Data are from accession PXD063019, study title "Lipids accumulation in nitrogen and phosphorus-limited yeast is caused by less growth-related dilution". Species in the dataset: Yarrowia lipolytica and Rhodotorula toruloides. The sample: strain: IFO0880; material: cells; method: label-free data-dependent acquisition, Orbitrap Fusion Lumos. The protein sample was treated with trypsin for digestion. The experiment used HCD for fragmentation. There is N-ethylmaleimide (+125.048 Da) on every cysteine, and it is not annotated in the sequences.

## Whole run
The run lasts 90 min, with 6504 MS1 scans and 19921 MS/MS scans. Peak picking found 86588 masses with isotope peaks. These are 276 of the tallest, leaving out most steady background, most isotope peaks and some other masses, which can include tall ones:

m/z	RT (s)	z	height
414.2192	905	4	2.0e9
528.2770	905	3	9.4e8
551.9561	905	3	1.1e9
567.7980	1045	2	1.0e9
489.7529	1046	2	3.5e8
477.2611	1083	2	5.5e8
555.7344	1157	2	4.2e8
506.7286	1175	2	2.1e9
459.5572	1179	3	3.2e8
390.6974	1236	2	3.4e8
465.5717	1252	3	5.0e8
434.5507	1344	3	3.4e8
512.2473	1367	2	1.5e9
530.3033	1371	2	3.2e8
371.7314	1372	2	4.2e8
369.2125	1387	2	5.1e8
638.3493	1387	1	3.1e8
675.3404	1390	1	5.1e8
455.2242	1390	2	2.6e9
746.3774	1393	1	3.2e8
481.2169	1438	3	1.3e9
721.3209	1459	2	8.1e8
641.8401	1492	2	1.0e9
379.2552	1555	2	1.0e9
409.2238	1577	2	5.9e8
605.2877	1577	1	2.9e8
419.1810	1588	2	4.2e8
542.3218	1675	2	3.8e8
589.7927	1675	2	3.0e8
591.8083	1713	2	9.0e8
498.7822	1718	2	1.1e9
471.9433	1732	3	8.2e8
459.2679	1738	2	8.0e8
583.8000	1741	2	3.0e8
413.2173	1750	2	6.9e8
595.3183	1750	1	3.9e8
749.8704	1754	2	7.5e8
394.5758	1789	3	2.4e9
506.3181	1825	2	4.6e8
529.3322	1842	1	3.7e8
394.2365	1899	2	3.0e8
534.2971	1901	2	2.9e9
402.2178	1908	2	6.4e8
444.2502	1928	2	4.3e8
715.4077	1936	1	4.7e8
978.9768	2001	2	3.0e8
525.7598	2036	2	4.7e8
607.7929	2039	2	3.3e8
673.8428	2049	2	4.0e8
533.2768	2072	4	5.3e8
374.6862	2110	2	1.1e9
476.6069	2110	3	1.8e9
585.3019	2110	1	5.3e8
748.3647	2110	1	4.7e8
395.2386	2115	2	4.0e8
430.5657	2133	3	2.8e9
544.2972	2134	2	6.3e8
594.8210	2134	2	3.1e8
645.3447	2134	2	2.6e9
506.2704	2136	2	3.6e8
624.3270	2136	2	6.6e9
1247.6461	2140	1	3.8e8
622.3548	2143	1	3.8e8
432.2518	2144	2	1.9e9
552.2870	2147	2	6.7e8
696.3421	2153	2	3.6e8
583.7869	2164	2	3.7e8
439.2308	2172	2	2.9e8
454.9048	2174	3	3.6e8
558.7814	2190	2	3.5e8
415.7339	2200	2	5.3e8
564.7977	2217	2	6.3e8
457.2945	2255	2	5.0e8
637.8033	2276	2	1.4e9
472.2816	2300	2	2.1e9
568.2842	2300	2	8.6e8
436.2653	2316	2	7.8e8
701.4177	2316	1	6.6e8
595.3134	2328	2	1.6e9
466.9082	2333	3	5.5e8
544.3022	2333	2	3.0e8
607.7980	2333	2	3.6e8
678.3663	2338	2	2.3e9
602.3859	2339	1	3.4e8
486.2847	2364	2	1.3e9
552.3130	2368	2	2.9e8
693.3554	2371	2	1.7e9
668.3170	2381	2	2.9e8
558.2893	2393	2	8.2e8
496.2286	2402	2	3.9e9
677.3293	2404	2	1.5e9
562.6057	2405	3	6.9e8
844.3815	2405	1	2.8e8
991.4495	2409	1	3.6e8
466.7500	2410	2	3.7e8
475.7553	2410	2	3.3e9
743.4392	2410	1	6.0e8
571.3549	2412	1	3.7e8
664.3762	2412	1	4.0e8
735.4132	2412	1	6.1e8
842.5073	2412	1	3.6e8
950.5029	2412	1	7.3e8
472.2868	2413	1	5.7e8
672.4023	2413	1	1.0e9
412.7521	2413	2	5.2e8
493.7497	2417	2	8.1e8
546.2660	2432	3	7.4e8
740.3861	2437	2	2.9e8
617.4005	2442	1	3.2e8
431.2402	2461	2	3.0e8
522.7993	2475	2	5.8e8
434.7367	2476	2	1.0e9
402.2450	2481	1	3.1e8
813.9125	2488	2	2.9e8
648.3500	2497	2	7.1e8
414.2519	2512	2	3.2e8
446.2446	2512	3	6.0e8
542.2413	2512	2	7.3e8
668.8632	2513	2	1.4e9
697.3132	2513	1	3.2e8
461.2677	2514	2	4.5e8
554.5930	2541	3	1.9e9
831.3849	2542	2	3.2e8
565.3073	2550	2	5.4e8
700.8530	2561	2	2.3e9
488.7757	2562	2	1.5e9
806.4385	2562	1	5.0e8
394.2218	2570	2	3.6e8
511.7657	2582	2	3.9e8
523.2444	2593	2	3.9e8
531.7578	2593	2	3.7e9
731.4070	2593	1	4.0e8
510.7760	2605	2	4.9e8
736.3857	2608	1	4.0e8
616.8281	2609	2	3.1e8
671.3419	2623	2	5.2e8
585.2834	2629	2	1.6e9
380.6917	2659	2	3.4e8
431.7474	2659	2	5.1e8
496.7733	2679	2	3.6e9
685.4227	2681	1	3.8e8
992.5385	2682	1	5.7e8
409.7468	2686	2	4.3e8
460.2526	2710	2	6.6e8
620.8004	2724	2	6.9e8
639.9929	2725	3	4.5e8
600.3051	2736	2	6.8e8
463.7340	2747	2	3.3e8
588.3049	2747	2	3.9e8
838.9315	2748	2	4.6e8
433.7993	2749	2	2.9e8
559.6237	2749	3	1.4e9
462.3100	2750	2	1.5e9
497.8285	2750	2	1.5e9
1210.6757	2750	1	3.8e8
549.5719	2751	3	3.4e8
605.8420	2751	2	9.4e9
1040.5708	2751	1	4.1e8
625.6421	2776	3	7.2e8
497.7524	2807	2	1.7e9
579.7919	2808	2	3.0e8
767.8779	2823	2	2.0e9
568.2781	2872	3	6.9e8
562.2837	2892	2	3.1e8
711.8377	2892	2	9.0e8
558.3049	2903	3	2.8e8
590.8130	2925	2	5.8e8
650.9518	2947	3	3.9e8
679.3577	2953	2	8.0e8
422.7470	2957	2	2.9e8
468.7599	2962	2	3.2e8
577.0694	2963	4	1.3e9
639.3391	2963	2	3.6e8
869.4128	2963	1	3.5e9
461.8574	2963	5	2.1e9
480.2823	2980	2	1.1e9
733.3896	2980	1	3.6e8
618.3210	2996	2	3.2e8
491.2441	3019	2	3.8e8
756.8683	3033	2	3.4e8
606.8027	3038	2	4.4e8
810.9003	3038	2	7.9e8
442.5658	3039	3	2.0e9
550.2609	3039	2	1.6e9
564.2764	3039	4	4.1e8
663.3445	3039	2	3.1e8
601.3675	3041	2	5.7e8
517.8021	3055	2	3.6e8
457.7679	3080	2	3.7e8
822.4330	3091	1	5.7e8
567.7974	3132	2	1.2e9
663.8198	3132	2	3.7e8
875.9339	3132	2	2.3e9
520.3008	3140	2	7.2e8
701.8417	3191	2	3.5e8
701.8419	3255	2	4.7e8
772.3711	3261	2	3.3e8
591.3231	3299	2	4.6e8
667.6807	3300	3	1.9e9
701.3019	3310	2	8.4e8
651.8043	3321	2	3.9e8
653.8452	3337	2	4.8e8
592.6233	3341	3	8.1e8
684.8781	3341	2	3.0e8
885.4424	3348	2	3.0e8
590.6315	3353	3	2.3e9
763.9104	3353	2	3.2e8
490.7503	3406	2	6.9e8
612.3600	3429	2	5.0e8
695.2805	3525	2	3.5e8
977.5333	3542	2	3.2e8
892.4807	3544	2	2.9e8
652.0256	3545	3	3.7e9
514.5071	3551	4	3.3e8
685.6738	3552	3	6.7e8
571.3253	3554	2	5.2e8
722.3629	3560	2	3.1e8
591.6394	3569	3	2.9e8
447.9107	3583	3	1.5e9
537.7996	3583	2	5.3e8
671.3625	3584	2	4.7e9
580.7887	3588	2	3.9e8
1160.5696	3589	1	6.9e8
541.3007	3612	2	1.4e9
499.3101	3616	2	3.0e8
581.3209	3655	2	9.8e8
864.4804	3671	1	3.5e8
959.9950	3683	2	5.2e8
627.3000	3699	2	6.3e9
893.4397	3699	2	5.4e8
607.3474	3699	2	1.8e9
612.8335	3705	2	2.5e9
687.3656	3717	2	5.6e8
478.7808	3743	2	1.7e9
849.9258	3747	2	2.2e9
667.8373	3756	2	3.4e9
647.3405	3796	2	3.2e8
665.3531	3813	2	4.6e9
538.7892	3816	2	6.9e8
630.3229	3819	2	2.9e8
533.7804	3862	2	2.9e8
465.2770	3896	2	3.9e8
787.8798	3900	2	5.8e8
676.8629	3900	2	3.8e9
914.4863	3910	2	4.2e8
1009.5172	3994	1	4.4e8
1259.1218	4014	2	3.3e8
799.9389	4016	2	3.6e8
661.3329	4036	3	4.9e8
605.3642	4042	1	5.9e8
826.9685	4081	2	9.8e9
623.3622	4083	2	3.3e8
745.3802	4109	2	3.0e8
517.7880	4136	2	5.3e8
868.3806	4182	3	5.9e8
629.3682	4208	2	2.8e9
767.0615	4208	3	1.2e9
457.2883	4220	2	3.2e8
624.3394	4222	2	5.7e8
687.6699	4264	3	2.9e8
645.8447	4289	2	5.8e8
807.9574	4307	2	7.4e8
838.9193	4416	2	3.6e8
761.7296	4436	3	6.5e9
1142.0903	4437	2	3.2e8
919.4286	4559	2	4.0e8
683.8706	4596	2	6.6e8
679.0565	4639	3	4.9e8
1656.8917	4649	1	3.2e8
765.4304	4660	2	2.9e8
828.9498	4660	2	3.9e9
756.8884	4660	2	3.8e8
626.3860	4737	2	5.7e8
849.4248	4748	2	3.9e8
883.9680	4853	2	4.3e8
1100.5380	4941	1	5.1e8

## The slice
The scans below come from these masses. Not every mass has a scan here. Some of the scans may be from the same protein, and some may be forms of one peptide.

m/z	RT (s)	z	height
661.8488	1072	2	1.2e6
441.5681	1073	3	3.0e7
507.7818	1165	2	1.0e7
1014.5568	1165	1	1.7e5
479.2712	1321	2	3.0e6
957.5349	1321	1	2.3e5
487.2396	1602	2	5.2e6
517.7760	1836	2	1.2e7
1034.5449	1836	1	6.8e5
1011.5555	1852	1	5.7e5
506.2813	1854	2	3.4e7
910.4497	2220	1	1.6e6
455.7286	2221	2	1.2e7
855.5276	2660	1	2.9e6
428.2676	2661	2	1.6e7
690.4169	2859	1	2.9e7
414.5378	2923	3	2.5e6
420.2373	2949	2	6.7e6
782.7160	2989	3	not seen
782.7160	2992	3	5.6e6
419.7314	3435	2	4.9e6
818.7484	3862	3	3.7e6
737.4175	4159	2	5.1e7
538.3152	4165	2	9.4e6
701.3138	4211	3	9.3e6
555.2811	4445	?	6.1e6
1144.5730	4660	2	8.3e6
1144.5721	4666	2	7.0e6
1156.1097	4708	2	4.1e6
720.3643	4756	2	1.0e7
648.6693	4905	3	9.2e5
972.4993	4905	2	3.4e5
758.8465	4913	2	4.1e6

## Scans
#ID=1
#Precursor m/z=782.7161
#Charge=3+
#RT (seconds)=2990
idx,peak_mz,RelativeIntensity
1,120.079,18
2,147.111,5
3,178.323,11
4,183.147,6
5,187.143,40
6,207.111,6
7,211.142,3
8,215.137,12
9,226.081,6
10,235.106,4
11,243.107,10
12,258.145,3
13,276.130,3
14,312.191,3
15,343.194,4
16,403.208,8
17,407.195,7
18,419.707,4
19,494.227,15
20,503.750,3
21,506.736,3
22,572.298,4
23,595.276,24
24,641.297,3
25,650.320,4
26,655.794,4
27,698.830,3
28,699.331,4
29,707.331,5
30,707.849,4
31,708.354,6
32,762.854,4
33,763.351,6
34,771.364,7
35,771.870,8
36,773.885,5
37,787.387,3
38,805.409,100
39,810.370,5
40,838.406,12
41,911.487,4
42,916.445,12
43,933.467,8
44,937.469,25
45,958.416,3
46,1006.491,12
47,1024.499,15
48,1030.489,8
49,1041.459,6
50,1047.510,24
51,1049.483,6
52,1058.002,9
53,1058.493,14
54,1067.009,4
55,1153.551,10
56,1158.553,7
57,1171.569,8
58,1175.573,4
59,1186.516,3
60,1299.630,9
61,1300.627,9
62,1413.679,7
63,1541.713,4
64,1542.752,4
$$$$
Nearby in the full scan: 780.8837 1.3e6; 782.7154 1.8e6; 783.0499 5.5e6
Interpretation: TLQQTHEVSFQNQPITSMEK, confident
From: Serine-threonine kinase receptor-associated protein (RHTO0S_15e03356g, A0A061BET8)
Labelled peaks: {"120.079": "immonium F", "147.111": "y1", "183.147": "int. PI-CO", "187.143": "a2", "207.111": "int. SF-CO", "211.142": "int. PI", "215.137": "b2", "235.106": "int. SF", "243.107": "int. QN", "258.145": "y2-H2O", "312.191": "int. PIT", "343.194": "b3", "403.208": "y7 2+", "407.195": "y3", "419.707": "b7 2+", "494.227": "y4", "503.750": "b9-H2O 2+", "572.298": "b5", "595.276": "y5", "650.320": "b11 2+", "698.830": "b12-NH3 2+", "699.331": "b12-NH3 2+ isotope", "707.331": "b12 2+", "708.354": "y6", "762.854": "b13-NH3 2+", "763.351": "b13-NH3 2+ isotope", "771.364": "b13 2+", "771.870": "b13 2+ isotope", "787.387": "y7-H2O", "805.409": "y7", "838.406": "b7", "916.445": "y8-NH3", "933.467": "y8", "937.469": "b8", "1006.491": "b9-H2O", "1024.499": "b9", "1030.489": "y9-NH3", "1047.510": "y9", "1058.002": "y18-NH3 2+", "1153.551": "b10-H2O", "1158.553": "y10-NH3", "1171.569": "b10", "1175.573": "y10", "1299.630": "b11", "1300.627": "b11 isotope", "1413.679": "b12", "1541.713": "b13"}

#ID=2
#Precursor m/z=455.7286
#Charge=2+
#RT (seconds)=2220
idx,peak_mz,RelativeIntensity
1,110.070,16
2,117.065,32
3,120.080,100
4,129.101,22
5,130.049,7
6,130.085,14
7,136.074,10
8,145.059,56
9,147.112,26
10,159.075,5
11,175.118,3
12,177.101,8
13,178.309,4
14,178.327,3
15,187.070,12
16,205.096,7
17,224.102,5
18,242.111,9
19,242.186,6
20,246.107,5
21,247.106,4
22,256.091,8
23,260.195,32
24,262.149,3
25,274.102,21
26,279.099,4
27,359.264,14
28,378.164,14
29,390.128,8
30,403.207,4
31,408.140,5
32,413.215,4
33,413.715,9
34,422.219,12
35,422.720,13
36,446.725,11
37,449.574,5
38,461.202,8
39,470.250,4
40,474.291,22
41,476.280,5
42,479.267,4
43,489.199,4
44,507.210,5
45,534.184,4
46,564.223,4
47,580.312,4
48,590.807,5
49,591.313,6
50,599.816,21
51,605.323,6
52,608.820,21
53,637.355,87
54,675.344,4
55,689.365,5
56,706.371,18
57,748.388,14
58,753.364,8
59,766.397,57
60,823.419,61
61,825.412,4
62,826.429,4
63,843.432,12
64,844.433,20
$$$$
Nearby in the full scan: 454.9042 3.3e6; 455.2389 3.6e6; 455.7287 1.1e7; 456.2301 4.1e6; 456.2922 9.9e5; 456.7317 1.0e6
Interpretation: SGEYDVLK, confident
From: Putative ATP-binding cassette ABC transporter (FGENESH: predicted gene_6.318, A0A0K3CG85)
Labelled peaks: {"117.065": "a2", "129.101": "y1-H2O", "130.085": "y1-NH3", "136.074": "immonium Y", "145.059": "b2", "147.112": "y1", "159.075": "int. GE-CO", "187.070": "int. GE", "242.186": "y2-H2O", "246.107": "a3", "256.091": "b3-H2O", "260.195": "y2", "274.102": "b3", "279.099": "int. YD", "359.264": "y3", "378.164": "int. YDV", "390.128": "int. EYD-H2O", "403.207": "y7-H2O 2+", "408.140": "int. EYD", "446.725": "p-H2O 2+", "474.291": "y4", "507.210": "int. EYDV", "534.184": "b5-H2O", "637.355": "y5", "748.388": "y6-H2O", "766.397": "y6", "823.419": "y7"}
Likely also present: FGTTIHTETISR (3+, m/z 454.90): y1 175.118, b2 205.096, y2 262.149, y4 476.280, y5 605.323, y6 706.371, y7 843.432

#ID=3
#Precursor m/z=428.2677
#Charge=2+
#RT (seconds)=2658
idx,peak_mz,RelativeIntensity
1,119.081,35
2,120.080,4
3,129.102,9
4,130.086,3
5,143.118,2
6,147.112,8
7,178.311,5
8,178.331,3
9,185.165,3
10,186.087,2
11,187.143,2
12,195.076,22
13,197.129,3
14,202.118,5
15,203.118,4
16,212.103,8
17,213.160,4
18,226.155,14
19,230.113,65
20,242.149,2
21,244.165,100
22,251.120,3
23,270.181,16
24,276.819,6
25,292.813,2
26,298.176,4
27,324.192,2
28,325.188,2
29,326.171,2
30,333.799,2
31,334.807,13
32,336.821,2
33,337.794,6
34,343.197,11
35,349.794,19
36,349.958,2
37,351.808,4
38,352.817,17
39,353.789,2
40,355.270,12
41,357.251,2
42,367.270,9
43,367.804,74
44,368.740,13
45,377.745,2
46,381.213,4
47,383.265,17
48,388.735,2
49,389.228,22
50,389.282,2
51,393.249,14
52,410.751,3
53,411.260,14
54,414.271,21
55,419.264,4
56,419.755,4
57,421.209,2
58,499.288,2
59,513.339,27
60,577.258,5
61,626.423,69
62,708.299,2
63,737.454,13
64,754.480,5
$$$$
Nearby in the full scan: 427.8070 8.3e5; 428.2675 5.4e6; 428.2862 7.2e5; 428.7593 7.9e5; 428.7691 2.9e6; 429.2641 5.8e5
Interpretation: TQLVGIPK, confident
From: Alpha/Beta hydrolase fold (FGENESH: predicted gene_2.50, A0A0K3C948)
Labelled peaks: {"129.102": "y1-H2O", "130.086": "y1-NH3", "147.112": "y1", "185.165": "int. LV-CO", "202.118": "a2", "212.103": "b2-H2O", "213.160": "int. LV", "226.155": "y2-H2O", "230.113": "b2", "242.149": "int. QL", "244.165": "y2", "270.181": "int. LVG", "325.188": "b3-H2O", "326.171": "b3-NH3", "343.197": "b3", "357.251": "y3", "377.745": "y7 2+", "383.265": "int. LVGI", "414.271": "y4", "419.264": "p-H2O 2+", "419.755": "p-NH3 2+", "499.288": "b5", "513.339": "y5", "626.423": "y6", "737.454": "y7-NH3", "754.480": "y7"}

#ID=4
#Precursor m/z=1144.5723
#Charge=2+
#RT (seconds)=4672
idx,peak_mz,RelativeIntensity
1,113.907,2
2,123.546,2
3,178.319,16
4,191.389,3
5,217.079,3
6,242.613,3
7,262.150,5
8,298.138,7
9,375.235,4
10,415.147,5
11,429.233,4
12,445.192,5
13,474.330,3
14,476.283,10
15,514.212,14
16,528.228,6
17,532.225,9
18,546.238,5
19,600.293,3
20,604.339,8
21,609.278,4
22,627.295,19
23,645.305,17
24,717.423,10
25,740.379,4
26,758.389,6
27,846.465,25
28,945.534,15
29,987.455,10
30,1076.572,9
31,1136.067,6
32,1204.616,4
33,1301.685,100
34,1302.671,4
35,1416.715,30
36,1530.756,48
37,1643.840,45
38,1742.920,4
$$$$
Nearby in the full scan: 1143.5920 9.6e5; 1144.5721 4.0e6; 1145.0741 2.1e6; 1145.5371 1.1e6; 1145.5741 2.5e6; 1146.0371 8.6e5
Interpretation: ISEDTVLNDPQMVELQTLSR, confident
From: Armadillo-type fold (AAT19DRAFT_16480, A0A2T0A3L8)
Labelled peaks: {"217.079": "int. SE", "262.150": "y2", "375.235": "y3", "429.233": "int. DTVL", "445.192": "b4", "476.283": "y4", "528.228": "b5-H2O", "546.238": "b5", "604.339": "y5", "627.295": "b6-H2O", "645.305": "b6", "717.423": "y6", "740.379": "b7-H2O", "758.389": "b7", "846.465": "y7", "945.534": "y8", "987.455": "b9", "1076.572": "y9", "1136.067": "p-NH3 2+", "1301.685": "y11", "1416.715": "y12", "1530.756": "y13", "1643.840": "y14", "1742.920": "y15"}

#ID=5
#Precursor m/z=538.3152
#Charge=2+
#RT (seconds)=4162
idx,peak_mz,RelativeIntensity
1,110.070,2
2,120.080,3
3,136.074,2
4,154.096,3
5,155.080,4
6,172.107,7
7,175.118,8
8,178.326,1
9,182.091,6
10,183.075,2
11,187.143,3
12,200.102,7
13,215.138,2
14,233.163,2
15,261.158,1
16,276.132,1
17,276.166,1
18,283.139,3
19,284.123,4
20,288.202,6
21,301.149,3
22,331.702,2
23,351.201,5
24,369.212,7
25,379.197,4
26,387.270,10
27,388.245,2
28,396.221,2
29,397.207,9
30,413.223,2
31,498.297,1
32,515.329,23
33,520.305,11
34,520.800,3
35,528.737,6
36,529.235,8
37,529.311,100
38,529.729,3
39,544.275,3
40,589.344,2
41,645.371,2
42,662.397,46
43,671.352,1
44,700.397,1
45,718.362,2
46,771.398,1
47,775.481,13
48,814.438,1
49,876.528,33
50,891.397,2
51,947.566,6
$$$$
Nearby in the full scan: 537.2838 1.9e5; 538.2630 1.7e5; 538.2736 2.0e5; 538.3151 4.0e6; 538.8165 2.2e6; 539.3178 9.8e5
Interpretation: QATLFQVLR, confident
From: Armadillo-type fold (AAT19DRAFT_16480, A0A2T0A3L8)
Labelled peaks: {"120.080": "immonium F", "172.107": "a2", "175.118": "y1", "182.091": "b2-H2O", "183.075": "b2-NH3", "187.143": "int. TL-CO", "200.102": "b2", "215.138": "int. TL", "233.163": "int. LF-CO", "261.158": "int. LF", "276.132": "int. FQ", "283.139": "b3-H2O", "284.123": "b3-NH3", "288.202": "y2", "301.149": "b3", "331.702": "y5 2+", "387.270": "y3", "388.245": "y6 2+", "396.221": "b4-H2O", "397.207": "b4-NH3", "498.297": "y4-NH3", "515.329": "y4", "529.311": "p-H2O 2+", "544.275": "b5-NH3", "645.371": "y5-NH3", "662.397": "y5", "671.352": "b6-H2O", "771.398": "b7-NH3", "775.481": "y6", "876.528": "y7", "947.566": "y8"}

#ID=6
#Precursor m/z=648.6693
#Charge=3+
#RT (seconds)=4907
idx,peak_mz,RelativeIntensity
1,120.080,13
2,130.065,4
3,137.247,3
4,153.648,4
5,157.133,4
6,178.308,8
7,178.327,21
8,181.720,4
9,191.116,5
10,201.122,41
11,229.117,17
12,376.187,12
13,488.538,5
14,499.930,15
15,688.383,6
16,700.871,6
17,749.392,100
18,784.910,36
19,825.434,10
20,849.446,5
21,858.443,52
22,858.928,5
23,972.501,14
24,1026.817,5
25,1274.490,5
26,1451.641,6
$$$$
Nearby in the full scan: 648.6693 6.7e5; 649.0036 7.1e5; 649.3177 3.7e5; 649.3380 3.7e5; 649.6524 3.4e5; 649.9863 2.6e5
Interpretation: DIFAPTDLVFHQSIGQR, probable
From: Rho-GAP domain-containing protein (FGENESH: predicted gene_2.329, A0A0K3C6L9)
Labelled peaks: {"120.080": "immonium F", "201.122": "a2", "229.117": "b2", "376.187": "b3", "688.383": "y6", "700.871": "y12 2+", "749.392": "y13 2+", "784.910": "y14 2+", "825.434": "y7", "849.446": "y15-H2O 2+", "858.443": "y15 2+", "972.501": "b9"}

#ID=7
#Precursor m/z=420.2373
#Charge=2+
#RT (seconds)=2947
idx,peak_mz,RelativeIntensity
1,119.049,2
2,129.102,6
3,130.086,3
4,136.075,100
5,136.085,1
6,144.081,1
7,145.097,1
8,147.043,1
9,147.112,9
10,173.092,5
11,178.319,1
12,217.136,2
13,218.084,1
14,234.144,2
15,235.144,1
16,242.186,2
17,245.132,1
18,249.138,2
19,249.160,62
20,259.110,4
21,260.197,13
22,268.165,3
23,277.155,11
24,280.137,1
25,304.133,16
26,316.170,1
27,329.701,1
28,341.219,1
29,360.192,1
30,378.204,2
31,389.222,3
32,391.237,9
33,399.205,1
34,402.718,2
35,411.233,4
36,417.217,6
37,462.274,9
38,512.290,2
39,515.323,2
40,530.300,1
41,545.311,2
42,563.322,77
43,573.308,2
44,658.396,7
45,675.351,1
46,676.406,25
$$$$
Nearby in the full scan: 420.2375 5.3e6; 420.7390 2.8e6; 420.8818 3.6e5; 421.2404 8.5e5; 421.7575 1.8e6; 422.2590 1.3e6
Interpretation: YLTAMLK, confident
From: Armadillo-type fold (AAT19DRAFT_16480, A0A2T0A3L8)
Labelled peaks: {"129.102": "y1-H2O", "130.086": "y1-NH3", "136.075": "immonium Y", "145.097": "int. TA-CO", "147.112": "y1", "173.092": "int. TA", "217.136": "int. ML-CO", "242.186": "y2-H2O", "245.132": "int. ML", "249.160": "a2", "260.197": "y2", "277.155": "b2", "304.133": "int. TAM", "316.170": "int. AML", "329.701": "y6-H2O 2+", "360.192": "b3-H2O", "378.204": "b3", "391.237": "y3", "411.233": "p-H2O 2+", "417.217": "int. LTAM", "462.274": "y4", "545.311": "y5-H2O", "563.322": "y5", "658.396": "y6-H2O", "675.351": "b6-H2O", "676.406": "y6"}

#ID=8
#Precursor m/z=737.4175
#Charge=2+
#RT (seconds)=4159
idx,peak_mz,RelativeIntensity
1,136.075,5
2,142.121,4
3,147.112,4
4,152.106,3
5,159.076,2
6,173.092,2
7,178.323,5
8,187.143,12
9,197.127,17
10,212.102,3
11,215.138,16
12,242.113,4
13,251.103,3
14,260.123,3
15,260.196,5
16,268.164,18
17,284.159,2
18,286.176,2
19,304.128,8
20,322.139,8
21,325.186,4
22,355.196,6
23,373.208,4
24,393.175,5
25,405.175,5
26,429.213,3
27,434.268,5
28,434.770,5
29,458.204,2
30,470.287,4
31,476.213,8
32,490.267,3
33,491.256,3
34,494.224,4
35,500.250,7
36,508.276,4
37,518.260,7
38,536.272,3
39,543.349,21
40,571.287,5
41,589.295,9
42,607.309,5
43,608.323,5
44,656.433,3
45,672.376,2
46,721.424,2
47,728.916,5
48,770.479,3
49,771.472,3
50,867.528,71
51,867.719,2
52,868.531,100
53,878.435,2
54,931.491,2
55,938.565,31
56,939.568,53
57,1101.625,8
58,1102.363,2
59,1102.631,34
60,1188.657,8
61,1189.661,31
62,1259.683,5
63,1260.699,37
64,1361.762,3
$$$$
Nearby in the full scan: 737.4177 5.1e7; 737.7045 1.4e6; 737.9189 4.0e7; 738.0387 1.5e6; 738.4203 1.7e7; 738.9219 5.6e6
Interpretation: LTASYAPNLPSVLK, confident
From: Putative ATP-binding cassette ABC transporter (FGENESH: predicted gene_6.318, A0A0K3CG85)
Labelled peaks: {"136.075": "immonium Y", "147.112": "y1", "159.076": "int. AS", "173.092": "int. TA", "187.143": "a2", "197.127": "b2-H2O", "212.102": "int. PN", "215.138": "b2", "242.113": "int. TAS-H2O", "251.103": "int. SY", "260.123": "int. TAS", "260.196": "y2", "268.164": "b3-H2O", "284.159": "int. PSV", "286.176": "b3", "304.128": "int. ASY-H2O", "322.139": "int. ASY", "325.186": "int. PNL", "355.196": "b4-H2O", "373.208": "b4", "393.175": "int. ASYA", "434.268": "y8 2+", "434.770": "y8 2+ isotope", "508.276": "a5", "518.260": "b5-H2O", "536.272": "b5", "543.349": "y5", "589.295": "b6-H2O", "607.309": "b6", "656.433": "y6", "728.916": "p-NH3 2+", "770.479": "y7", "867.528": "y8", "931.491": "b9", "938.565": "y9", "1101.625": "y10", "1188.657": "y11", "1259.683": "y12"}

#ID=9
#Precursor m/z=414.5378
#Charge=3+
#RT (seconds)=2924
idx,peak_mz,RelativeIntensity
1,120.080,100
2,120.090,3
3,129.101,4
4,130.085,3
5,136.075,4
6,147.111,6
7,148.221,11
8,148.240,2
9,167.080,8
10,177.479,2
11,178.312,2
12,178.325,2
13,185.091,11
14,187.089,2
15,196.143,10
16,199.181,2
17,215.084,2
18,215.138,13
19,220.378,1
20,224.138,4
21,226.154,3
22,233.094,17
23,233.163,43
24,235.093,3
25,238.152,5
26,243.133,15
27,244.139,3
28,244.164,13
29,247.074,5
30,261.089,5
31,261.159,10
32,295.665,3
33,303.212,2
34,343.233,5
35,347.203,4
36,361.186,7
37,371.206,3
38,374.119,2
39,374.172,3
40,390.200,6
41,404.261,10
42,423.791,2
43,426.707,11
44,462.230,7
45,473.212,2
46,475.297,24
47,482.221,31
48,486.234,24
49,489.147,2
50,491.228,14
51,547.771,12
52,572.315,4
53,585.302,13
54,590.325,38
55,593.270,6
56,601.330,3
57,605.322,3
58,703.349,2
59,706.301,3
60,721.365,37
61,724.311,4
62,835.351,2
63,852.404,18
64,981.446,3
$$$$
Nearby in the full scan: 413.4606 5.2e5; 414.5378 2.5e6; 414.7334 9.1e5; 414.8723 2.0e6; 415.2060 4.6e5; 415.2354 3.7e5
Interpretation: FLEMMDATRK, confident
From: Putative ATP-binding cassette ABC transporter (FGENESH: predicted gene_6.318, A0A0K3CG85)
Labelled peaks: {"120.080": "immonium F", "129.101": "y1-H2O", "130.085": "y1-NH3", "147.111": "y1", "215.138": "int. LE-CO", "233.094": "int. EM-CO", "233.163": "a2", "238.152": "y4 2+", "243.133": "int. LE", "247.074": "int. MD", "261.089": "int. EM", "261.159": "b2", "295.665": "y5 2+", "303.212": "y2", "361.186": "y6 2+", "374.172": "int. LEM", "390.200": "b3", "404.261": "y3", "426.707": "y7 2+", "475.297": "y4", "482.221": "y8-H2O 2+", "491.228": "y8 2+", "547.771": "y9 2+", "572.315": "y5-H2O", "590.325": "y5", "703.349": "y6-H2O", "721.365": "y6", "852.404": "y7", "981.446": "y8"}

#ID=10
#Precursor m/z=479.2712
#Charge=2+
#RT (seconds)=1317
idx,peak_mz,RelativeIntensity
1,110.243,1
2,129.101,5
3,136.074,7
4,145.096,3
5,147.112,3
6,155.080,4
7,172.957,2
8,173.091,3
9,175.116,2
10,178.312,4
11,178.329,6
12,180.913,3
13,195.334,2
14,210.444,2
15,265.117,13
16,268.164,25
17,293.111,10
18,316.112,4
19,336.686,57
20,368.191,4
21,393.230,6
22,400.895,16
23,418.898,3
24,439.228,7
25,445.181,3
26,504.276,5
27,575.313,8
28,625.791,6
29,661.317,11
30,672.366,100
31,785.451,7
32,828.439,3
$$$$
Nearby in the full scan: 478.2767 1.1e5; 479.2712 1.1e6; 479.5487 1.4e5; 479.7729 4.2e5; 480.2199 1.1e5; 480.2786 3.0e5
Interpretation: ATIPAAQASK, probable
From: RHTO0S10e05732g1_1 (RHTO0S_10e05732g, A0A061BBA4)
Labelled peaks: {"129.101": "y1-H2O", "145.096": "a2", "147.112": "y1", "155.080": "b2-H2O", "173.091": "b2", "268.164": "b3-H2O", "336.686": "y7 2+", "368.191": "int. PAAQ", "393.230": "y8 2+", "439.228": "int. PAAQA", "504.276": "y5", "575.313": "y6", "672.366": "y7", "785.451": "y8"}

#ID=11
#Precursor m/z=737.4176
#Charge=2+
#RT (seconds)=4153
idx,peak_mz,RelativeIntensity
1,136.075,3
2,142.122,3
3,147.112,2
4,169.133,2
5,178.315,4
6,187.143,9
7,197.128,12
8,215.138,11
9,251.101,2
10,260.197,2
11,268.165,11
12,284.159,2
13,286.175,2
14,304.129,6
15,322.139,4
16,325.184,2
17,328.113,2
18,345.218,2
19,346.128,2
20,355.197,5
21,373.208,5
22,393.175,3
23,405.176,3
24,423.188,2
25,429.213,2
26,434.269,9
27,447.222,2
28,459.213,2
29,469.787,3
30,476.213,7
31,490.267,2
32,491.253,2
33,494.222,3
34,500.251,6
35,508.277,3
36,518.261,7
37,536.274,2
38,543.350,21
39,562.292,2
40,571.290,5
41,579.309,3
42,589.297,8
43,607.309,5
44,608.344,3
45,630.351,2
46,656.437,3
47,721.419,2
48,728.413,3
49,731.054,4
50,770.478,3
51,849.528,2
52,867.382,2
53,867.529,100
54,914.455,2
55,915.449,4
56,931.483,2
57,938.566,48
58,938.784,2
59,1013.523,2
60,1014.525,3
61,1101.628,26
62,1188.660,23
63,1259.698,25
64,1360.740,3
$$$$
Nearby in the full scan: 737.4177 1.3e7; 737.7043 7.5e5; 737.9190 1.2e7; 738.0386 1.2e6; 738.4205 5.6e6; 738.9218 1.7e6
Same precursor as scan 8 and at about the same time. Recurring here: that scan's y6, y7, y8, y8 2+, y9, y10, y11 and y12.
Interpretation: LTASYAPNLPSVLK, confident
From: Putative ATP-binding cassette ABC transporter (FGENESH: predicted gene_6.318, A0A0K3CG85)
Labelled peaks: {"136.075": "immonium Y", "147.112": "y1", "187.143": "a2", "197.128": "b2-H2O", "215.138": "b2", "251.101": "int. SY", "260.197": "y2", "268.165": "b3-H2O", "284.159": "int. PSV", "286.175": "b3", "304.129": "int. ASY-H2O", "322.139": "int. ASY", "325.184": "int. PNL", "355.197": "b4-H2O", "373.208": "b4", "393.175": "int. ASYA", "423.188": "int. TASY", "434.269": "y8 2+", "469.787": "y9 2+", "508.277": "a5", "518.261": "b5-H2O", "536.274": "b5", "543.350": "y5", "579.309": "a6", "589.297": "b6-H2O", "607.309": "b6", "608.344": "int. PNLPSV", "630.351": "y12 2+", "656.437": "y6", "728.413": "p-H2O 2+", "770.478": "y7", "849.528": "y8-H2O", "867.529": "y8", "914.455": "b9-NH3", "931.483": "b9", "938.566": "y9", "1101.628": "y10", "1188.660": "y11", "1259.698": "y12", "1360.740": "y13"}

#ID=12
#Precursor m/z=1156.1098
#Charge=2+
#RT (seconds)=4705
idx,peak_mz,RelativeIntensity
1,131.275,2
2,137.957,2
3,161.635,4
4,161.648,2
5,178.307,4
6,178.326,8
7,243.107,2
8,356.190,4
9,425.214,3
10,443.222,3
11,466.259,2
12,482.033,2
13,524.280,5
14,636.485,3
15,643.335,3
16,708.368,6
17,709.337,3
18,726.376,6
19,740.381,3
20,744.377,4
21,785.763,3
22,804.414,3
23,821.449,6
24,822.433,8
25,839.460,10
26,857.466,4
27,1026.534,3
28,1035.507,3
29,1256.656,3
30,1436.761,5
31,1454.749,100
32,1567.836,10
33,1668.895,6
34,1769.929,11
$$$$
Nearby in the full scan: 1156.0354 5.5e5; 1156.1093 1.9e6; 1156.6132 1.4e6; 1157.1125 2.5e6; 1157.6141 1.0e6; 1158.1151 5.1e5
Interpretation: LNQSVTTIPTVGFNVETVTYK, probable
From: ADP-ribosylation factor 6 (RHTO0S_06e11892g, A0A061B5G3)
Labelled peaks: {"243.107": "int. NQ", "356.190": "b3", "425.214": "b4-H2O", "443.222": "b4", "524.280": "b5-H2O", "643.335": "b6", "726.376": "b7-H2O", "740.381": "y6", "744.377": "b7", "821.449": "y7-H2O", "822.433": "y7-NH3", "839.460": "y7", "857.466": "b8", "1256.656": "y11", "1436.761": "y13-H2O", "1454.749": "y13", "1567.836": "y14", "1668.895": "y15", "1769.929": "y16"}

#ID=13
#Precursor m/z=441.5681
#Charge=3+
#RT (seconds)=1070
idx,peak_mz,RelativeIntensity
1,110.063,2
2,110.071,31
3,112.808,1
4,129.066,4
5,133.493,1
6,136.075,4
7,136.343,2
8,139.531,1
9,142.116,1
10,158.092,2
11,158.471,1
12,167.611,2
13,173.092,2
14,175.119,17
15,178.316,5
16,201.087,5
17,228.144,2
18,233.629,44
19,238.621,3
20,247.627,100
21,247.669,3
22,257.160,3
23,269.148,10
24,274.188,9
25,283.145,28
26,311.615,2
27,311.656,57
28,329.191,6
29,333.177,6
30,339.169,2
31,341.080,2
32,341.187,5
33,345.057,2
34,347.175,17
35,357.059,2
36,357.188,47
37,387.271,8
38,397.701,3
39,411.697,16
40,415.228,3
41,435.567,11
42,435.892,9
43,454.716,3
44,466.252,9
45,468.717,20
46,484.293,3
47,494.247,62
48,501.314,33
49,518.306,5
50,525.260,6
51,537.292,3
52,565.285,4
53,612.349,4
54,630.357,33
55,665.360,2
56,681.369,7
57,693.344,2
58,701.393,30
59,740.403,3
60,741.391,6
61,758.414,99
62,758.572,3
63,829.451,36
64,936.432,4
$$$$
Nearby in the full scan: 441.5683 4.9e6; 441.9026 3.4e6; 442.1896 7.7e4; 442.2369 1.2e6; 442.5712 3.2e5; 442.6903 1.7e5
Interpretation: RAEHAGAENLVR, confident
From: Putative ATP-binding cassette ABC transporter (FGENESH: predicted gene_6.318, A0A0K3CG85)
Labelled peaks: {"110.071": "immonium H", "129.066": "int. AG", "158.092": "y1-NH3", "173.092": "int. AE-CO", "175.119": "y1", "201.087": "int. AE", "228.144": "b2", "238.621": "b4-H2O 2+", "247.627": "b4 2+", "257.160": "y2-NH3", "274.188": "y2", "283.145": "b5 2+", "311.656": "b6 2+", "329.191": "a3", "347.175": "b7 2+", "357.188": "b3", "387.271": "y3", "411.697": "b8 2+", "415.228": "y8 2+", "435.567": "p-H2O 3+", "435.892": "p-NH3 3+", "466.252": "a4", "468.717": "b9 2+", "494.247": "b4", "501.314": "y4", "525.260": "b10 2+", "537.292": "a5", "565.285": "b5", "612.349": "y5-H2O", "630.357": "y5", "693.344": "b7", "701.393": "y6", "740.403": "y7-H2O", "741.391": "y7-NH3", "758.414": "y7", "829.451": "y8", "936.432": "b9"}

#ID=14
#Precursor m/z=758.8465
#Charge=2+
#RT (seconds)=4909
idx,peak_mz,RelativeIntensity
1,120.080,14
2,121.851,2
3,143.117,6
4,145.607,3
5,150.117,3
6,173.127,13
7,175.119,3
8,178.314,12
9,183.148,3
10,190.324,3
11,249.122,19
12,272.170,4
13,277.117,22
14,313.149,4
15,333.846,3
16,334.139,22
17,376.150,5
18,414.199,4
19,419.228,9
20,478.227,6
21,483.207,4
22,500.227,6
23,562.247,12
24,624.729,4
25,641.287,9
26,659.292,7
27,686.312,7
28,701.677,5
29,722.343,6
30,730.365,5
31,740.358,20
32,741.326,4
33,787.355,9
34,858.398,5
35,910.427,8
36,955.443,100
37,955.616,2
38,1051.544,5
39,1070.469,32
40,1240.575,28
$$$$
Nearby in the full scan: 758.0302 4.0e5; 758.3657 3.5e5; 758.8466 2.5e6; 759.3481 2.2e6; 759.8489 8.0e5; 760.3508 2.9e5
Interpretation: FEGLDPATWCPR, confident
From: Alpha/Beta hydrolase fold (FGENESH: predicted gene_2.50, A0A0K3C948)
Labelled peaks: {"120.080": "immonium F", "175.119": "y1", "249.122": "a2", "272.170": "y2", "277.117": "b2", "334.139": "b3", "478.227": "y7 2+", "483.207": "y3-NH3", "500.227": "y3", "562.247": "b5", "641.287": "b6-H2O", "659.292": "b6", "686.312": "y4", "787.355": "y5", "858.398": "y6", "955.443": "y7", "1070.469": "y8", "1240.575": "y10"}

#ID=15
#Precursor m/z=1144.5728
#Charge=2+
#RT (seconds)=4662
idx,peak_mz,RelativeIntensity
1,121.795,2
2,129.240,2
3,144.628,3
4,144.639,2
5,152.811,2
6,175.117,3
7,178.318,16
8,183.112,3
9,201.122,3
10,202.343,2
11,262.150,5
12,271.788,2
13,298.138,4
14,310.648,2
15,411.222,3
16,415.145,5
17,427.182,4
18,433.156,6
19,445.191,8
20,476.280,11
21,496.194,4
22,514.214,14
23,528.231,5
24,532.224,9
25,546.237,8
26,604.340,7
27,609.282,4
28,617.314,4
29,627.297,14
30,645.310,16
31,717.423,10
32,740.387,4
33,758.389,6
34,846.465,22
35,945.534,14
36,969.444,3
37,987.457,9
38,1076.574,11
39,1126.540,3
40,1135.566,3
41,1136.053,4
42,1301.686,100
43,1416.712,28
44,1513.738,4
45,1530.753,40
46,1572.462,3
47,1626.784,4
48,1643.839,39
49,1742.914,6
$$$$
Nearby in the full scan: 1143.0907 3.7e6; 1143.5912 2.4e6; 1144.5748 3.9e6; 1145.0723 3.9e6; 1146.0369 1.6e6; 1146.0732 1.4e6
The same precursor as scan 4 and at about the same time. The peaks in common include that scan's y7, y8, y9, y11, y12, y13, y14 and y15.
Interpretation: ISEDTVLNDPQMVELQTLSR, confident
From: Armadillo-type fold (AAT19DRAFT_16480, A0A2T0A3L8)
Labelled peaks: {"175.117": "y1", "183.112": "b2-H2O", "201.122": "b2", "262.150": "y2", "427.182": "b4-H2O", "433.156": "int. SEDT", "445.191": "b4", "476.280": "y4", "528.231": "b5-H2O", "546.237": "b5", "604.340": "y5", "617.314": "a6", "627.297": "b6-H2O", "645.310": "b6", "717.423": "y6", "740.387": "b7-H2O", "758.389": "b7", "846.465": "y7", "945.534": "y8", "969.444": "b9-H2O", "987.457": "b9", "1076.574": "y9", "1135.566": "p-H2O 2+", "1136.053": "p-NH3 2+", "1301.686": "y11", "1416.712": "y12", "1513.738": "y13-NH3", "1530.753": "y13", "1643.839": "y14", "1742.914": "y15"}

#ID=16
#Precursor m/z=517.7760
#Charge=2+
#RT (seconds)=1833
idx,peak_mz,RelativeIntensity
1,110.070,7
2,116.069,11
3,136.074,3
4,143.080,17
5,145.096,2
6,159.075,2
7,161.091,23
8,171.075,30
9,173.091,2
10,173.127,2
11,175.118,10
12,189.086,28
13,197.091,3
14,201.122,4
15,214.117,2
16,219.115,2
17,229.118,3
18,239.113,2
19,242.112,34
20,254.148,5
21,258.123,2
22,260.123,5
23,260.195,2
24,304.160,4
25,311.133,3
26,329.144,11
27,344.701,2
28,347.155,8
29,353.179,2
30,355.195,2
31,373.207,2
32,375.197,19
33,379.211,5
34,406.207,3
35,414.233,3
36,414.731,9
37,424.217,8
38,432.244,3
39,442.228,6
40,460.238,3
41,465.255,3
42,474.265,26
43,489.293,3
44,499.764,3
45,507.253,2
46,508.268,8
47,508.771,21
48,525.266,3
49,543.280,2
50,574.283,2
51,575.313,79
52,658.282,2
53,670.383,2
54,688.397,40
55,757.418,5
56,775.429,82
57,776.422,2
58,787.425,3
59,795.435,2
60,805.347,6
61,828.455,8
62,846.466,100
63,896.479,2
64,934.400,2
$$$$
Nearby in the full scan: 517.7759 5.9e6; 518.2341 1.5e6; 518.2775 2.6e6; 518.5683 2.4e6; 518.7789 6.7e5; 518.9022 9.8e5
Interpretation: STASLTVAER, confident
From: Armadillo-type fold (AAT19DRAFT_16480, A0A2T0A3L8)
Labelled peaks: {"145.096": "int. TA-CO", "159.075": "int. AS", "161.091": "a2", "171.075": "b2-H2O", "173.091": "int. TA", "173.127": "int. SL-CO", "175.118": "y1", "189.086": "b2", "201.122": "int. SL", "242.112": "b3-H2O", "260.123": "b3", "304.160": "y2", "329.144": "b4-H2O", "344.701": "y6 2+", "347.155": "b4", "373.207": "int. TASL", "375.197": "y3", "379.211": "y7-H2O 2+", "414.731": "y8-H2O 2+", "432.244": "a5", "442.228": "b5-H2O", "460.238": "b5", "465.255": "y9-H2O 2+", "474.265": "y4", "508.771": "p-H2O 2+", "543.280": "b6-H2O", "575.313": "y5", "670.383": "y6-H2O", "688.397": "y6", "757.418": "y7-H2O", "775.429": "y7", "828.455": "y8-H2O", "846.466": "y8"}

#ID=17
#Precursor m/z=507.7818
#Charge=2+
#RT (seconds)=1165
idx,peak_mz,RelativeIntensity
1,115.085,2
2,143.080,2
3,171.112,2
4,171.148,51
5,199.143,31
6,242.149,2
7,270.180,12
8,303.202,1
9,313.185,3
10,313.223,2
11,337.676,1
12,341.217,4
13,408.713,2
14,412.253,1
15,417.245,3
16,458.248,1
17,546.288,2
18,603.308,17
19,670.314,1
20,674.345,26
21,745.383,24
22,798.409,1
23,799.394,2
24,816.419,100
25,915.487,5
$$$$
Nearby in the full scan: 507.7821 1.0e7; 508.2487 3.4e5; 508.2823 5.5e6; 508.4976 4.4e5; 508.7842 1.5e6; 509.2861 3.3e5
Interpretation: VVAAAGENGVK, confident
From: RHTO0S10e05732g1_1 (RHTO0S_10e05732g, A0A061BBA4)
Labelled peaks: {"115.085": "int. AA-CO", "143.080": "int. AA", "171.112": "int. VA", "171.148": "a2", "199.143": "b2", "242.149": "int. VAA", "270.180": "b3", "303.202": "y3", "313.185": "int. VAAA", "313.223": "a4", "337.676": "y7 2+", "341.217": "b4", "408.713": "y9 2+", "412.253": "b5", "417.245": "y4", "458.248": "y10 2+", "546.288": "y5", "603.308": "y6", "674.345": "y7", "745.383": "y8", "798.409": "y9-H2O", "799.394": "y9-NH3", "816.419": "y9", "915.487": "y10"}

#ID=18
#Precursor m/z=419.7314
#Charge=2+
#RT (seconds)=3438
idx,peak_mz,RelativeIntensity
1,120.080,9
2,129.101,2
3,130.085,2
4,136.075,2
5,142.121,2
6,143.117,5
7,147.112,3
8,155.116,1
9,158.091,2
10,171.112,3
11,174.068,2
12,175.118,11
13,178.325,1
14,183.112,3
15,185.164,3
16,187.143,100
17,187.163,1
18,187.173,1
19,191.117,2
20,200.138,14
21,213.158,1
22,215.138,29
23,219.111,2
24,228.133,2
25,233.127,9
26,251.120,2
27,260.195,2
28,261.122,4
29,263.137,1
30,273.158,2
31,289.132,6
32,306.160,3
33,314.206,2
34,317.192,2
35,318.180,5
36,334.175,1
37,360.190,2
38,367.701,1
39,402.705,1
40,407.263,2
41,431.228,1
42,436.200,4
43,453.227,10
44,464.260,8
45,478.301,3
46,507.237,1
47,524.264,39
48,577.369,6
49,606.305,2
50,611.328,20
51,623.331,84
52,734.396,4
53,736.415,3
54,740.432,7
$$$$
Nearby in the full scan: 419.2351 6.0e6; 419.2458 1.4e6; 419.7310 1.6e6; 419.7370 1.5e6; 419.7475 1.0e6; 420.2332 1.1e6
Interpretation: NLFFAAR, possible
From: Armadillo-type fold (AAT19DRAFT_16480, A0A2T0A3L8), if the peptide is right
Labelled peaks: {"120.080": "immonium F", "158.091": "y1-NH3", "175.118": "y1", "200.138": "a2", "228.133": "b2", "317.192": "y3", "464.260": "y4", "611.328": "y5"}
Likely also present: TLVAFMR (2+, m/z 419.24): b2 215.138, y2 306.160, b3 314.206, y3 453.227, y4 524.264, y5 623.331, y6 736.415

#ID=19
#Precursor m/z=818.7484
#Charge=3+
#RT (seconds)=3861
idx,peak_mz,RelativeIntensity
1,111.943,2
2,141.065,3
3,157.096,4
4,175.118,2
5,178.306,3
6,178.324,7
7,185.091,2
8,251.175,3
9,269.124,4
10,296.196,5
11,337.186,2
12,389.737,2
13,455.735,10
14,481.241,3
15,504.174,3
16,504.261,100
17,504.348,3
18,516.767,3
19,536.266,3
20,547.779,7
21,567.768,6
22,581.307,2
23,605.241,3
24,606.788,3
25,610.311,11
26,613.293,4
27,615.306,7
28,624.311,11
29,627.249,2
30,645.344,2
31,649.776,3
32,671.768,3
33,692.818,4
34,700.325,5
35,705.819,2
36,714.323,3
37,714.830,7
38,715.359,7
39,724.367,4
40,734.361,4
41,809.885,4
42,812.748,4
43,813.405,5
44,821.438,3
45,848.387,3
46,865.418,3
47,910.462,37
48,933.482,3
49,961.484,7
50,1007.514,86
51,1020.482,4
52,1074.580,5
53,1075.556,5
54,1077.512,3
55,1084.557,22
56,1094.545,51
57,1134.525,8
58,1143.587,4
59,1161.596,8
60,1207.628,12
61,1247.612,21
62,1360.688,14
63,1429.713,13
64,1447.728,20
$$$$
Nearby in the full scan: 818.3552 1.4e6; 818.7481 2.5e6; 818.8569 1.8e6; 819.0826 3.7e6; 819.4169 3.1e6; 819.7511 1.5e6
Interpretation: ASQPSAGHGNLGGLLSPPLSSSYTR, confident
From: Rho-GAP domain-containing protein (FGENESH: predicted gene_2.329, A0A0K3C6L9)
Labelled peaks: {"141.065": "b2-H2O", "157.096": "int. PS-CO", "175.118": "y1", "185.091": "int. PS", "269.124": "b3-H2O", "455.735": "y8 2+", "504.261": "y9 2+", "547.779": "y10 2+", "567.768": "b13 2+", "613.293": "y5", "615.306": "b14-H2O 2+", "624.311": "b14 2+", "700.325": "y6", "715.359": "b16-H2O 2+", "724.367": "b16 2+", "812.748": "p-H2O 3+", "813.405": "y7", "910.462": "y8", "1007.514": "y9", "1020.482": "b11", "1075.556": "y22-H2O 2+", "1077.512": "b12", "1084.557": "y22 2+", "1094.545": "y10", "1134.525": "b13", "1207.628": "y11", "1247.612": "b14", "1360.688": "b15", "1429.713": "b16-H2O", "1447.728": "b16"}

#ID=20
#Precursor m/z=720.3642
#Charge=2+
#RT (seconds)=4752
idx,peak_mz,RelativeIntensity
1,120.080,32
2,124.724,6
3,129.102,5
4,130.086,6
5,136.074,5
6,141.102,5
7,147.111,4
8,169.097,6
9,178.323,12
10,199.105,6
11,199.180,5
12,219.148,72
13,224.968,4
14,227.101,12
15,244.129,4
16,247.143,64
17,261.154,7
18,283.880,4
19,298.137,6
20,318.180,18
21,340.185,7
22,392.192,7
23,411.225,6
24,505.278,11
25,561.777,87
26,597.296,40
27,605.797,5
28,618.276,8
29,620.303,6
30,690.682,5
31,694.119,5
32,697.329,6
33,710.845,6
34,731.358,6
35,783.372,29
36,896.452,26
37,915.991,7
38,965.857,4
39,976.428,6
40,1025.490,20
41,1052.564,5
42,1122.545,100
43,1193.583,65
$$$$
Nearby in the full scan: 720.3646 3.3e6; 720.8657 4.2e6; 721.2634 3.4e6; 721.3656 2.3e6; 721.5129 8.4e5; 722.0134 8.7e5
Interpretation: FVAPEIYDLMNK, confident
From: Armadillo-type fold (AAT19DRAFT_16480, A0A2T0A3L8)
Labelled peaks: {"120.080": "immonium F", "129.102": "y1-H2O", "130.086": "y1-NH3", "136.074": "immonium Y", "141.102": "int. AP-CO", "147.111": "y1", "169.097": "int. AP", "199.105": "int. PE-CO", "219.148": "a2", "227.101": "int. PE", "244.129": "y2-NH3", "247.143": "b2", "261.154": "y2", "298.137": "int. APE", "318.180": "b3", "340.185": "int. PEI", "392.192": "y3", "411.225": "int. APEI", "505.278": "y4", "561.777": "y9 2+", "597.296": "y10 2+", "618.276": "int. PEIYD", "620.303": "y5", "731.358": "int. PEIYDL", "783.372": "y6", "896.452": "y7", "1025.490": "y8", "1122.545": "y9", "1193.583": "y10"}

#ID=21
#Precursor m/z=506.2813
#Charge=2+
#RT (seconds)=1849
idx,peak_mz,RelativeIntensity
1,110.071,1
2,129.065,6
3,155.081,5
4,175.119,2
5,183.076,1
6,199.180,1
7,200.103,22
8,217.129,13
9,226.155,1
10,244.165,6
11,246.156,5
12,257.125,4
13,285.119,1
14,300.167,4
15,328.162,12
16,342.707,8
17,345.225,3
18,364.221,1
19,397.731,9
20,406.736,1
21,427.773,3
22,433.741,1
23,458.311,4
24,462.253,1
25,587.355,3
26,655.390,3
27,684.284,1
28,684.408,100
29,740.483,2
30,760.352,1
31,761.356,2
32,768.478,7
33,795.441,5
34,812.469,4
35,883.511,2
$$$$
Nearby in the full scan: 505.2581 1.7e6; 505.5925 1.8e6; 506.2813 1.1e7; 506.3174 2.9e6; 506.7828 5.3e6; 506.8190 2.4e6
Interpretation: AGAQPELVAR, confident
From: RHTO0S01e10836g1_1 (RHTO0S_01e10836g, A0A061AKZ3)
Labelled peaks: {"129.065": "b2", "175.119": "y1", "200.103": "b3", "246.156": "y2", "257.125": "int. GAQ", "300.167": "a4", "328.162": "b4", "342.707": "y6 2+", "345.225": "y3", "397.731": "y7-H2O 2+", "406.736": "y7 2+", "433.741": "y8-NH3 2+", "458.311": "y4", "462.253": "y9-NH3 2+", "587.355": "y5", "684.408": "y6", "795.441": "y7-NH3", "812.469": "y7", "883.511": "y8"}

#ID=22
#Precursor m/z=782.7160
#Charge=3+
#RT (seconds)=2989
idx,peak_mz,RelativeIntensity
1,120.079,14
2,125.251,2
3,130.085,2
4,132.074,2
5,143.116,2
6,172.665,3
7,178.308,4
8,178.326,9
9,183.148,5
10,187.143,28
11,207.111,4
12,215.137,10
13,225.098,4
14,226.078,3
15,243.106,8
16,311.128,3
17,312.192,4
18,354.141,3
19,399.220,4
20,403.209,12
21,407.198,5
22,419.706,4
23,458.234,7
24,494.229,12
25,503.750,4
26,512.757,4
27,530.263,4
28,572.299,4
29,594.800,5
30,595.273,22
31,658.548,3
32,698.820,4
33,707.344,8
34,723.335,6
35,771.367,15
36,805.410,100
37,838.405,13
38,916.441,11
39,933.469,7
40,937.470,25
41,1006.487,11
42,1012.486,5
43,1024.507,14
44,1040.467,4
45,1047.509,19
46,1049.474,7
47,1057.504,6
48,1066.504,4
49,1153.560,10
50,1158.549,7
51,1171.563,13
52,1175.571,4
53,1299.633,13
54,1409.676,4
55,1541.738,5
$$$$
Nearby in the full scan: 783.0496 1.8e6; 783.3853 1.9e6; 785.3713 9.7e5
The same precursor as scan 1 and at about the same time. The peaks in common include scan 1's y3, y4, y5, y7, y7 2+, y8, y9 and y10.
Interpretation: TLQQTHEVSFQNQPITSMEK, confident
From: Serine-threonine kinase receptor-associated protein (RHTO0S_15e03356g, A0A061BET8)
Labelled peaks: {"120.079": "immonium F", "130.085": "y1-NH3", "187.143": "a2", "215.137": "b2", "243.106": "int. QN", "312.192": "int. PIT", "399.220": "int. PITS", "403.209": "y7 2+", "407.198": "y3", "419.706": "b7 2+", "458.234": "y8-H2O 2+", "494.229": "y4", "503.750": "b9-H2O 2+", "512.757": "b9 2+", "530.263": "int. PITSM", "572.299": "b5", "595.273": "y5", "698.820": "b12-NH3 2+", "707.344": "b12 2+", "771.367": "b13 2+", "805.410": "y7", "838.405": "b7", "916.441": "y8-NH3", "933.469": "y8", "937.470": "b8", "1006.487": "b9-H2O", "1024.507": "b9", "1047.509": "y9", "1057.504": "y18-H2O 2+", "1066.504": "y18 2+", "1153.560": "b10-H2O", "1158.549": "y10-NH3", "1171.563": "b10", "1175.571": "y10", "1299.633": "b11", "1409.676": "y12", "1541.738": "b13"}

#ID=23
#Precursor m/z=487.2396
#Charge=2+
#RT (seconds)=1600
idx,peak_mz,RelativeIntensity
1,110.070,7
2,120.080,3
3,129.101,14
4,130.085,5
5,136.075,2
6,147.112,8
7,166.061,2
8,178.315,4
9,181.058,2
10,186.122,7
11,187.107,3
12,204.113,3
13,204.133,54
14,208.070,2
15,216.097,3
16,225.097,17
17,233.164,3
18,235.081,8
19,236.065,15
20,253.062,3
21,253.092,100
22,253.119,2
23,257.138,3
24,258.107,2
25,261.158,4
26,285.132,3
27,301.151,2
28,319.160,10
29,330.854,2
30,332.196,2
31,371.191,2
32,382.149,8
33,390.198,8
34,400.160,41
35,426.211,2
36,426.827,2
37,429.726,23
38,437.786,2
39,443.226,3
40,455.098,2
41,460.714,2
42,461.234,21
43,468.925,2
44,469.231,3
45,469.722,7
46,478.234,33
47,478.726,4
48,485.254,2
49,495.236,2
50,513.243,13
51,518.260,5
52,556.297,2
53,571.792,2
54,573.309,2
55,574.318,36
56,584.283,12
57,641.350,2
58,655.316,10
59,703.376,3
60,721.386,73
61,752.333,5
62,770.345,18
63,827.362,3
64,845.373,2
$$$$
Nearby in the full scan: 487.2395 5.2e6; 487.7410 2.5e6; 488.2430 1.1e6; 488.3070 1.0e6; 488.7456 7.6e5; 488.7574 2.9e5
Interpretation: DHFLAADGK, confident
From: Alpha/Beta hydrolase fold (FGENESH: predicted gene_2.50, A0A0K3C948)
Labelled peaks: {"110.070": "immonium H", "120.080": "immonium F", "129.101": "y1-H2O", "130.085": "y1-NH3", "147.112": "y1", "186.122": "y2-H2O", "187.107": "y2-NH3", "204.133": "y2", "225.097": "a2", "233.164": "int. FL-CO", "235.081": "b2-H2O", "253.092": "b2", "257.138": "int. HF-CO", "258.107": "int. AAD", "261.158": "int. FL", "285.132": "int. HF", "301.151": "y3-H2O", "319.160": "y3", "332.196": "int. FLA", "371.191": "int. LAAD", "382.149": "b3-H2O", "390.198": "y4", "400.160": "b3", "429.726": "y8 2+", "443.226": "y5-H2O", "461.234": "y5", "478.234": "p-H2O 2+", "478.726": "p-NH3 2+", "495.236": "b4-H2O", "513.243": "b4", "574.318": "y6", "584.283": "b5", "655.316": "b6", "703.376": "y7-H2O", "721.386": "y7", "752.333": "b7-H2O", "770.345": "b7", "827.362": "b8"}

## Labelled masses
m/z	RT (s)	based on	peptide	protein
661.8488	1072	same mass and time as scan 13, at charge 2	RAEHAGAENLVR	Putative ATP-binding cassette ABC transporter (A0A0K3CG85)
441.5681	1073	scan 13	RAEHAGAENLVR	Putative ATP-binding cassette ABC transporter (A0A0K3CG85)
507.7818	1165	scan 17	VVAAAGENGVK	RHTO0S10e05732g1_1 (A0A061BBA4)
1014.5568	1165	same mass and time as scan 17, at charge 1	VVAAAGENGVK	RHTO0S10e05732g1_1 (A0A061BBA4)
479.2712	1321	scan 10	ATIPAAQASK	RHTO0S10e05732g1_1 (A0A061BBA4)
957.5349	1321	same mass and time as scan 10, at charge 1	ATIPAAQASK	RHTO0S10e05732g1_1 (A0A061BBA4)
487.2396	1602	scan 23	DHFLAADGK	Alpha/Beta hydrolase fold (A0A0K3C948)
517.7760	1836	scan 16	STASLTVAER	Armadillo-type fold (A0A2T0A3L8)
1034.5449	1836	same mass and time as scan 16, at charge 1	STASLTVAER	Armadillo-type fold (A0A2T0A3L8)
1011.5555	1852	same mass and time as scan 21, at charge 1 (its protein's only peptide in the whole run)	AGAQPELVAR	RHTO0S01e10836g1_1 (A0A061AKZ3) (rests on one peptide)
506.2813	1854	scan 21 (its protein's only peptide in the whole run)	AGAQPELVAR	RHTO0S01e10836g1_1 (A0A061AKZ3) (rests on one peptide)
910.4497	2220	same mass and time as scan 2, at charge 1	SGEYDVLK	Putative ATP-binding cassette ABC transporter (A0A0K3CG85)
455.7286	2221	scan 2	SGEYDVLK	Putative ATP-binding cassette ABC transporter (A0A0K3CG85)
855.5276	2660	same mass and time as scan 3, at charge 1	TQLVGIPK	Alpha/Beta hydrolase fold (A0A0K3C948)
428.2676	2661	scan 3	TQLVGIPK	Alpha/Beta hydrolase fold (A0A0K3C948)
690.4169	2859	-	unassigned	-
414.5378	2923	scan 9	FLEMMDATRK	Putative ATP-binding cassette ABC transporter (A0A0K3CG85)
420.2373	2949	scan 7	YLTAMLK	Armadillo-type fold (A0A2T0A3L8)
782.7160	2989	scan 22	TLQQTHEVSFQNQPITSMEK	Serine-threonine kinase receptor-associated protein (A0A061BET8)
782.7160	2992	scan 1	TLQQTHEVSFQNQPITSMEK	Serine-threonine kinase receptor-associated protein (A0A061BET8)
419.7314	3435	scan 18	NLFFAAR (only a guess)	Armadillo-type fold (A0A2T0A3L8), if the peptide is right
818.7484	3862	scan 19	ASQPSAGHGNLGGLLSPPLSSSYTR	Rho-GAP domain-containing protein (A0A0K3C6L9)
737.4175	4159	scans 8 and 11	LTASYAPNLPSVLK	Putative ATP-binding cassette ABC transporter (A0A0K3CG85)
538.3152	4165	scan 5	QATLFQVLR	Armadillo-type fold (A0A2T0A3L8)
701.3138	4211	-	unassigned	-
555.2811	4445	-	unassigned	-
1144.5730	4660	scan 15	ISEDTVLNDPQMVELQTLSR	Armadillo-type fold (A0A2T0A3L8)
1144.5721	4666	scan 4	ISEDTVLNDPQMVELQTLSR	Armadillo-type fold (A0A2T0A3L8)
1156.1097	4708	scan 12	LNQSVTTIPTVGFNVETVTYK	ADP-ribosylation factor 6 (A0A061B5G3)
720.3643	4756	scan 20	FVAPEIYDLMNK	Armadillo-type fold (A0A2T0A3L8)
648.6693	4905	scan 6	DIFAPTDLVFHQSIGQR	Rho-GAP domain-containing protein (A0A0K3C6L9)
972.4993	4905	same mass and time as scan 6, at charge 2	DIFAPTDLVFHQSIGQR	Rho-GAP domain-containing protein (A0A0K3C6L9)
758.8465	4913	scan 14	FEGLDPATWCPR	Alpha/Beta hydrolase fold (A0A0K3C948)

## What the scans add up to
- Scans 2, 8, 9, 11 and 13: 4 peptides of Putative ATP-binding cassette ABC transporter (FGENESH: predicted gene_6.318, A0A0K3CG85). These scans cover residues 678-687, 1478-1491, 1746-1753 and 1909-1920 of its 2179 residues.
- Scans 3, 14 and 23: 3 peptides of Alpha/Beta hydrolase fold (FGENESH: predicted gene_2.50, A0A0K3C948). These scans cover residues 123-134, 378-386 and 420-427 of its 597 residues.
- Scans 4, 5, 7, 15, 16 and 20: 5 peptides of Armadillo-type fold (AAT19DRAFT_16480, A0A2T0A3L8). These scans cover residues 46-55, 925-931, 2302-2310, 2317-2328 and 2738-2757 of its 2843 residues. Scan 18 may belong here too.
- Scans 6 and 19: 2 peptides of Rho-GAP domain-containing protein (FGENESH: predicted gene_2.329, A0A0K3C6L9). These scans cover residues 469-485 and 628-652 of its 1026 residues.
- Scans 10 and 17: 2 peptides of RHTO0S10e05732g1_1 (RHTO0S_10e05732g, A0A061BBA4). These scans cover residues 176-185 and 762-772 of its 818 residues.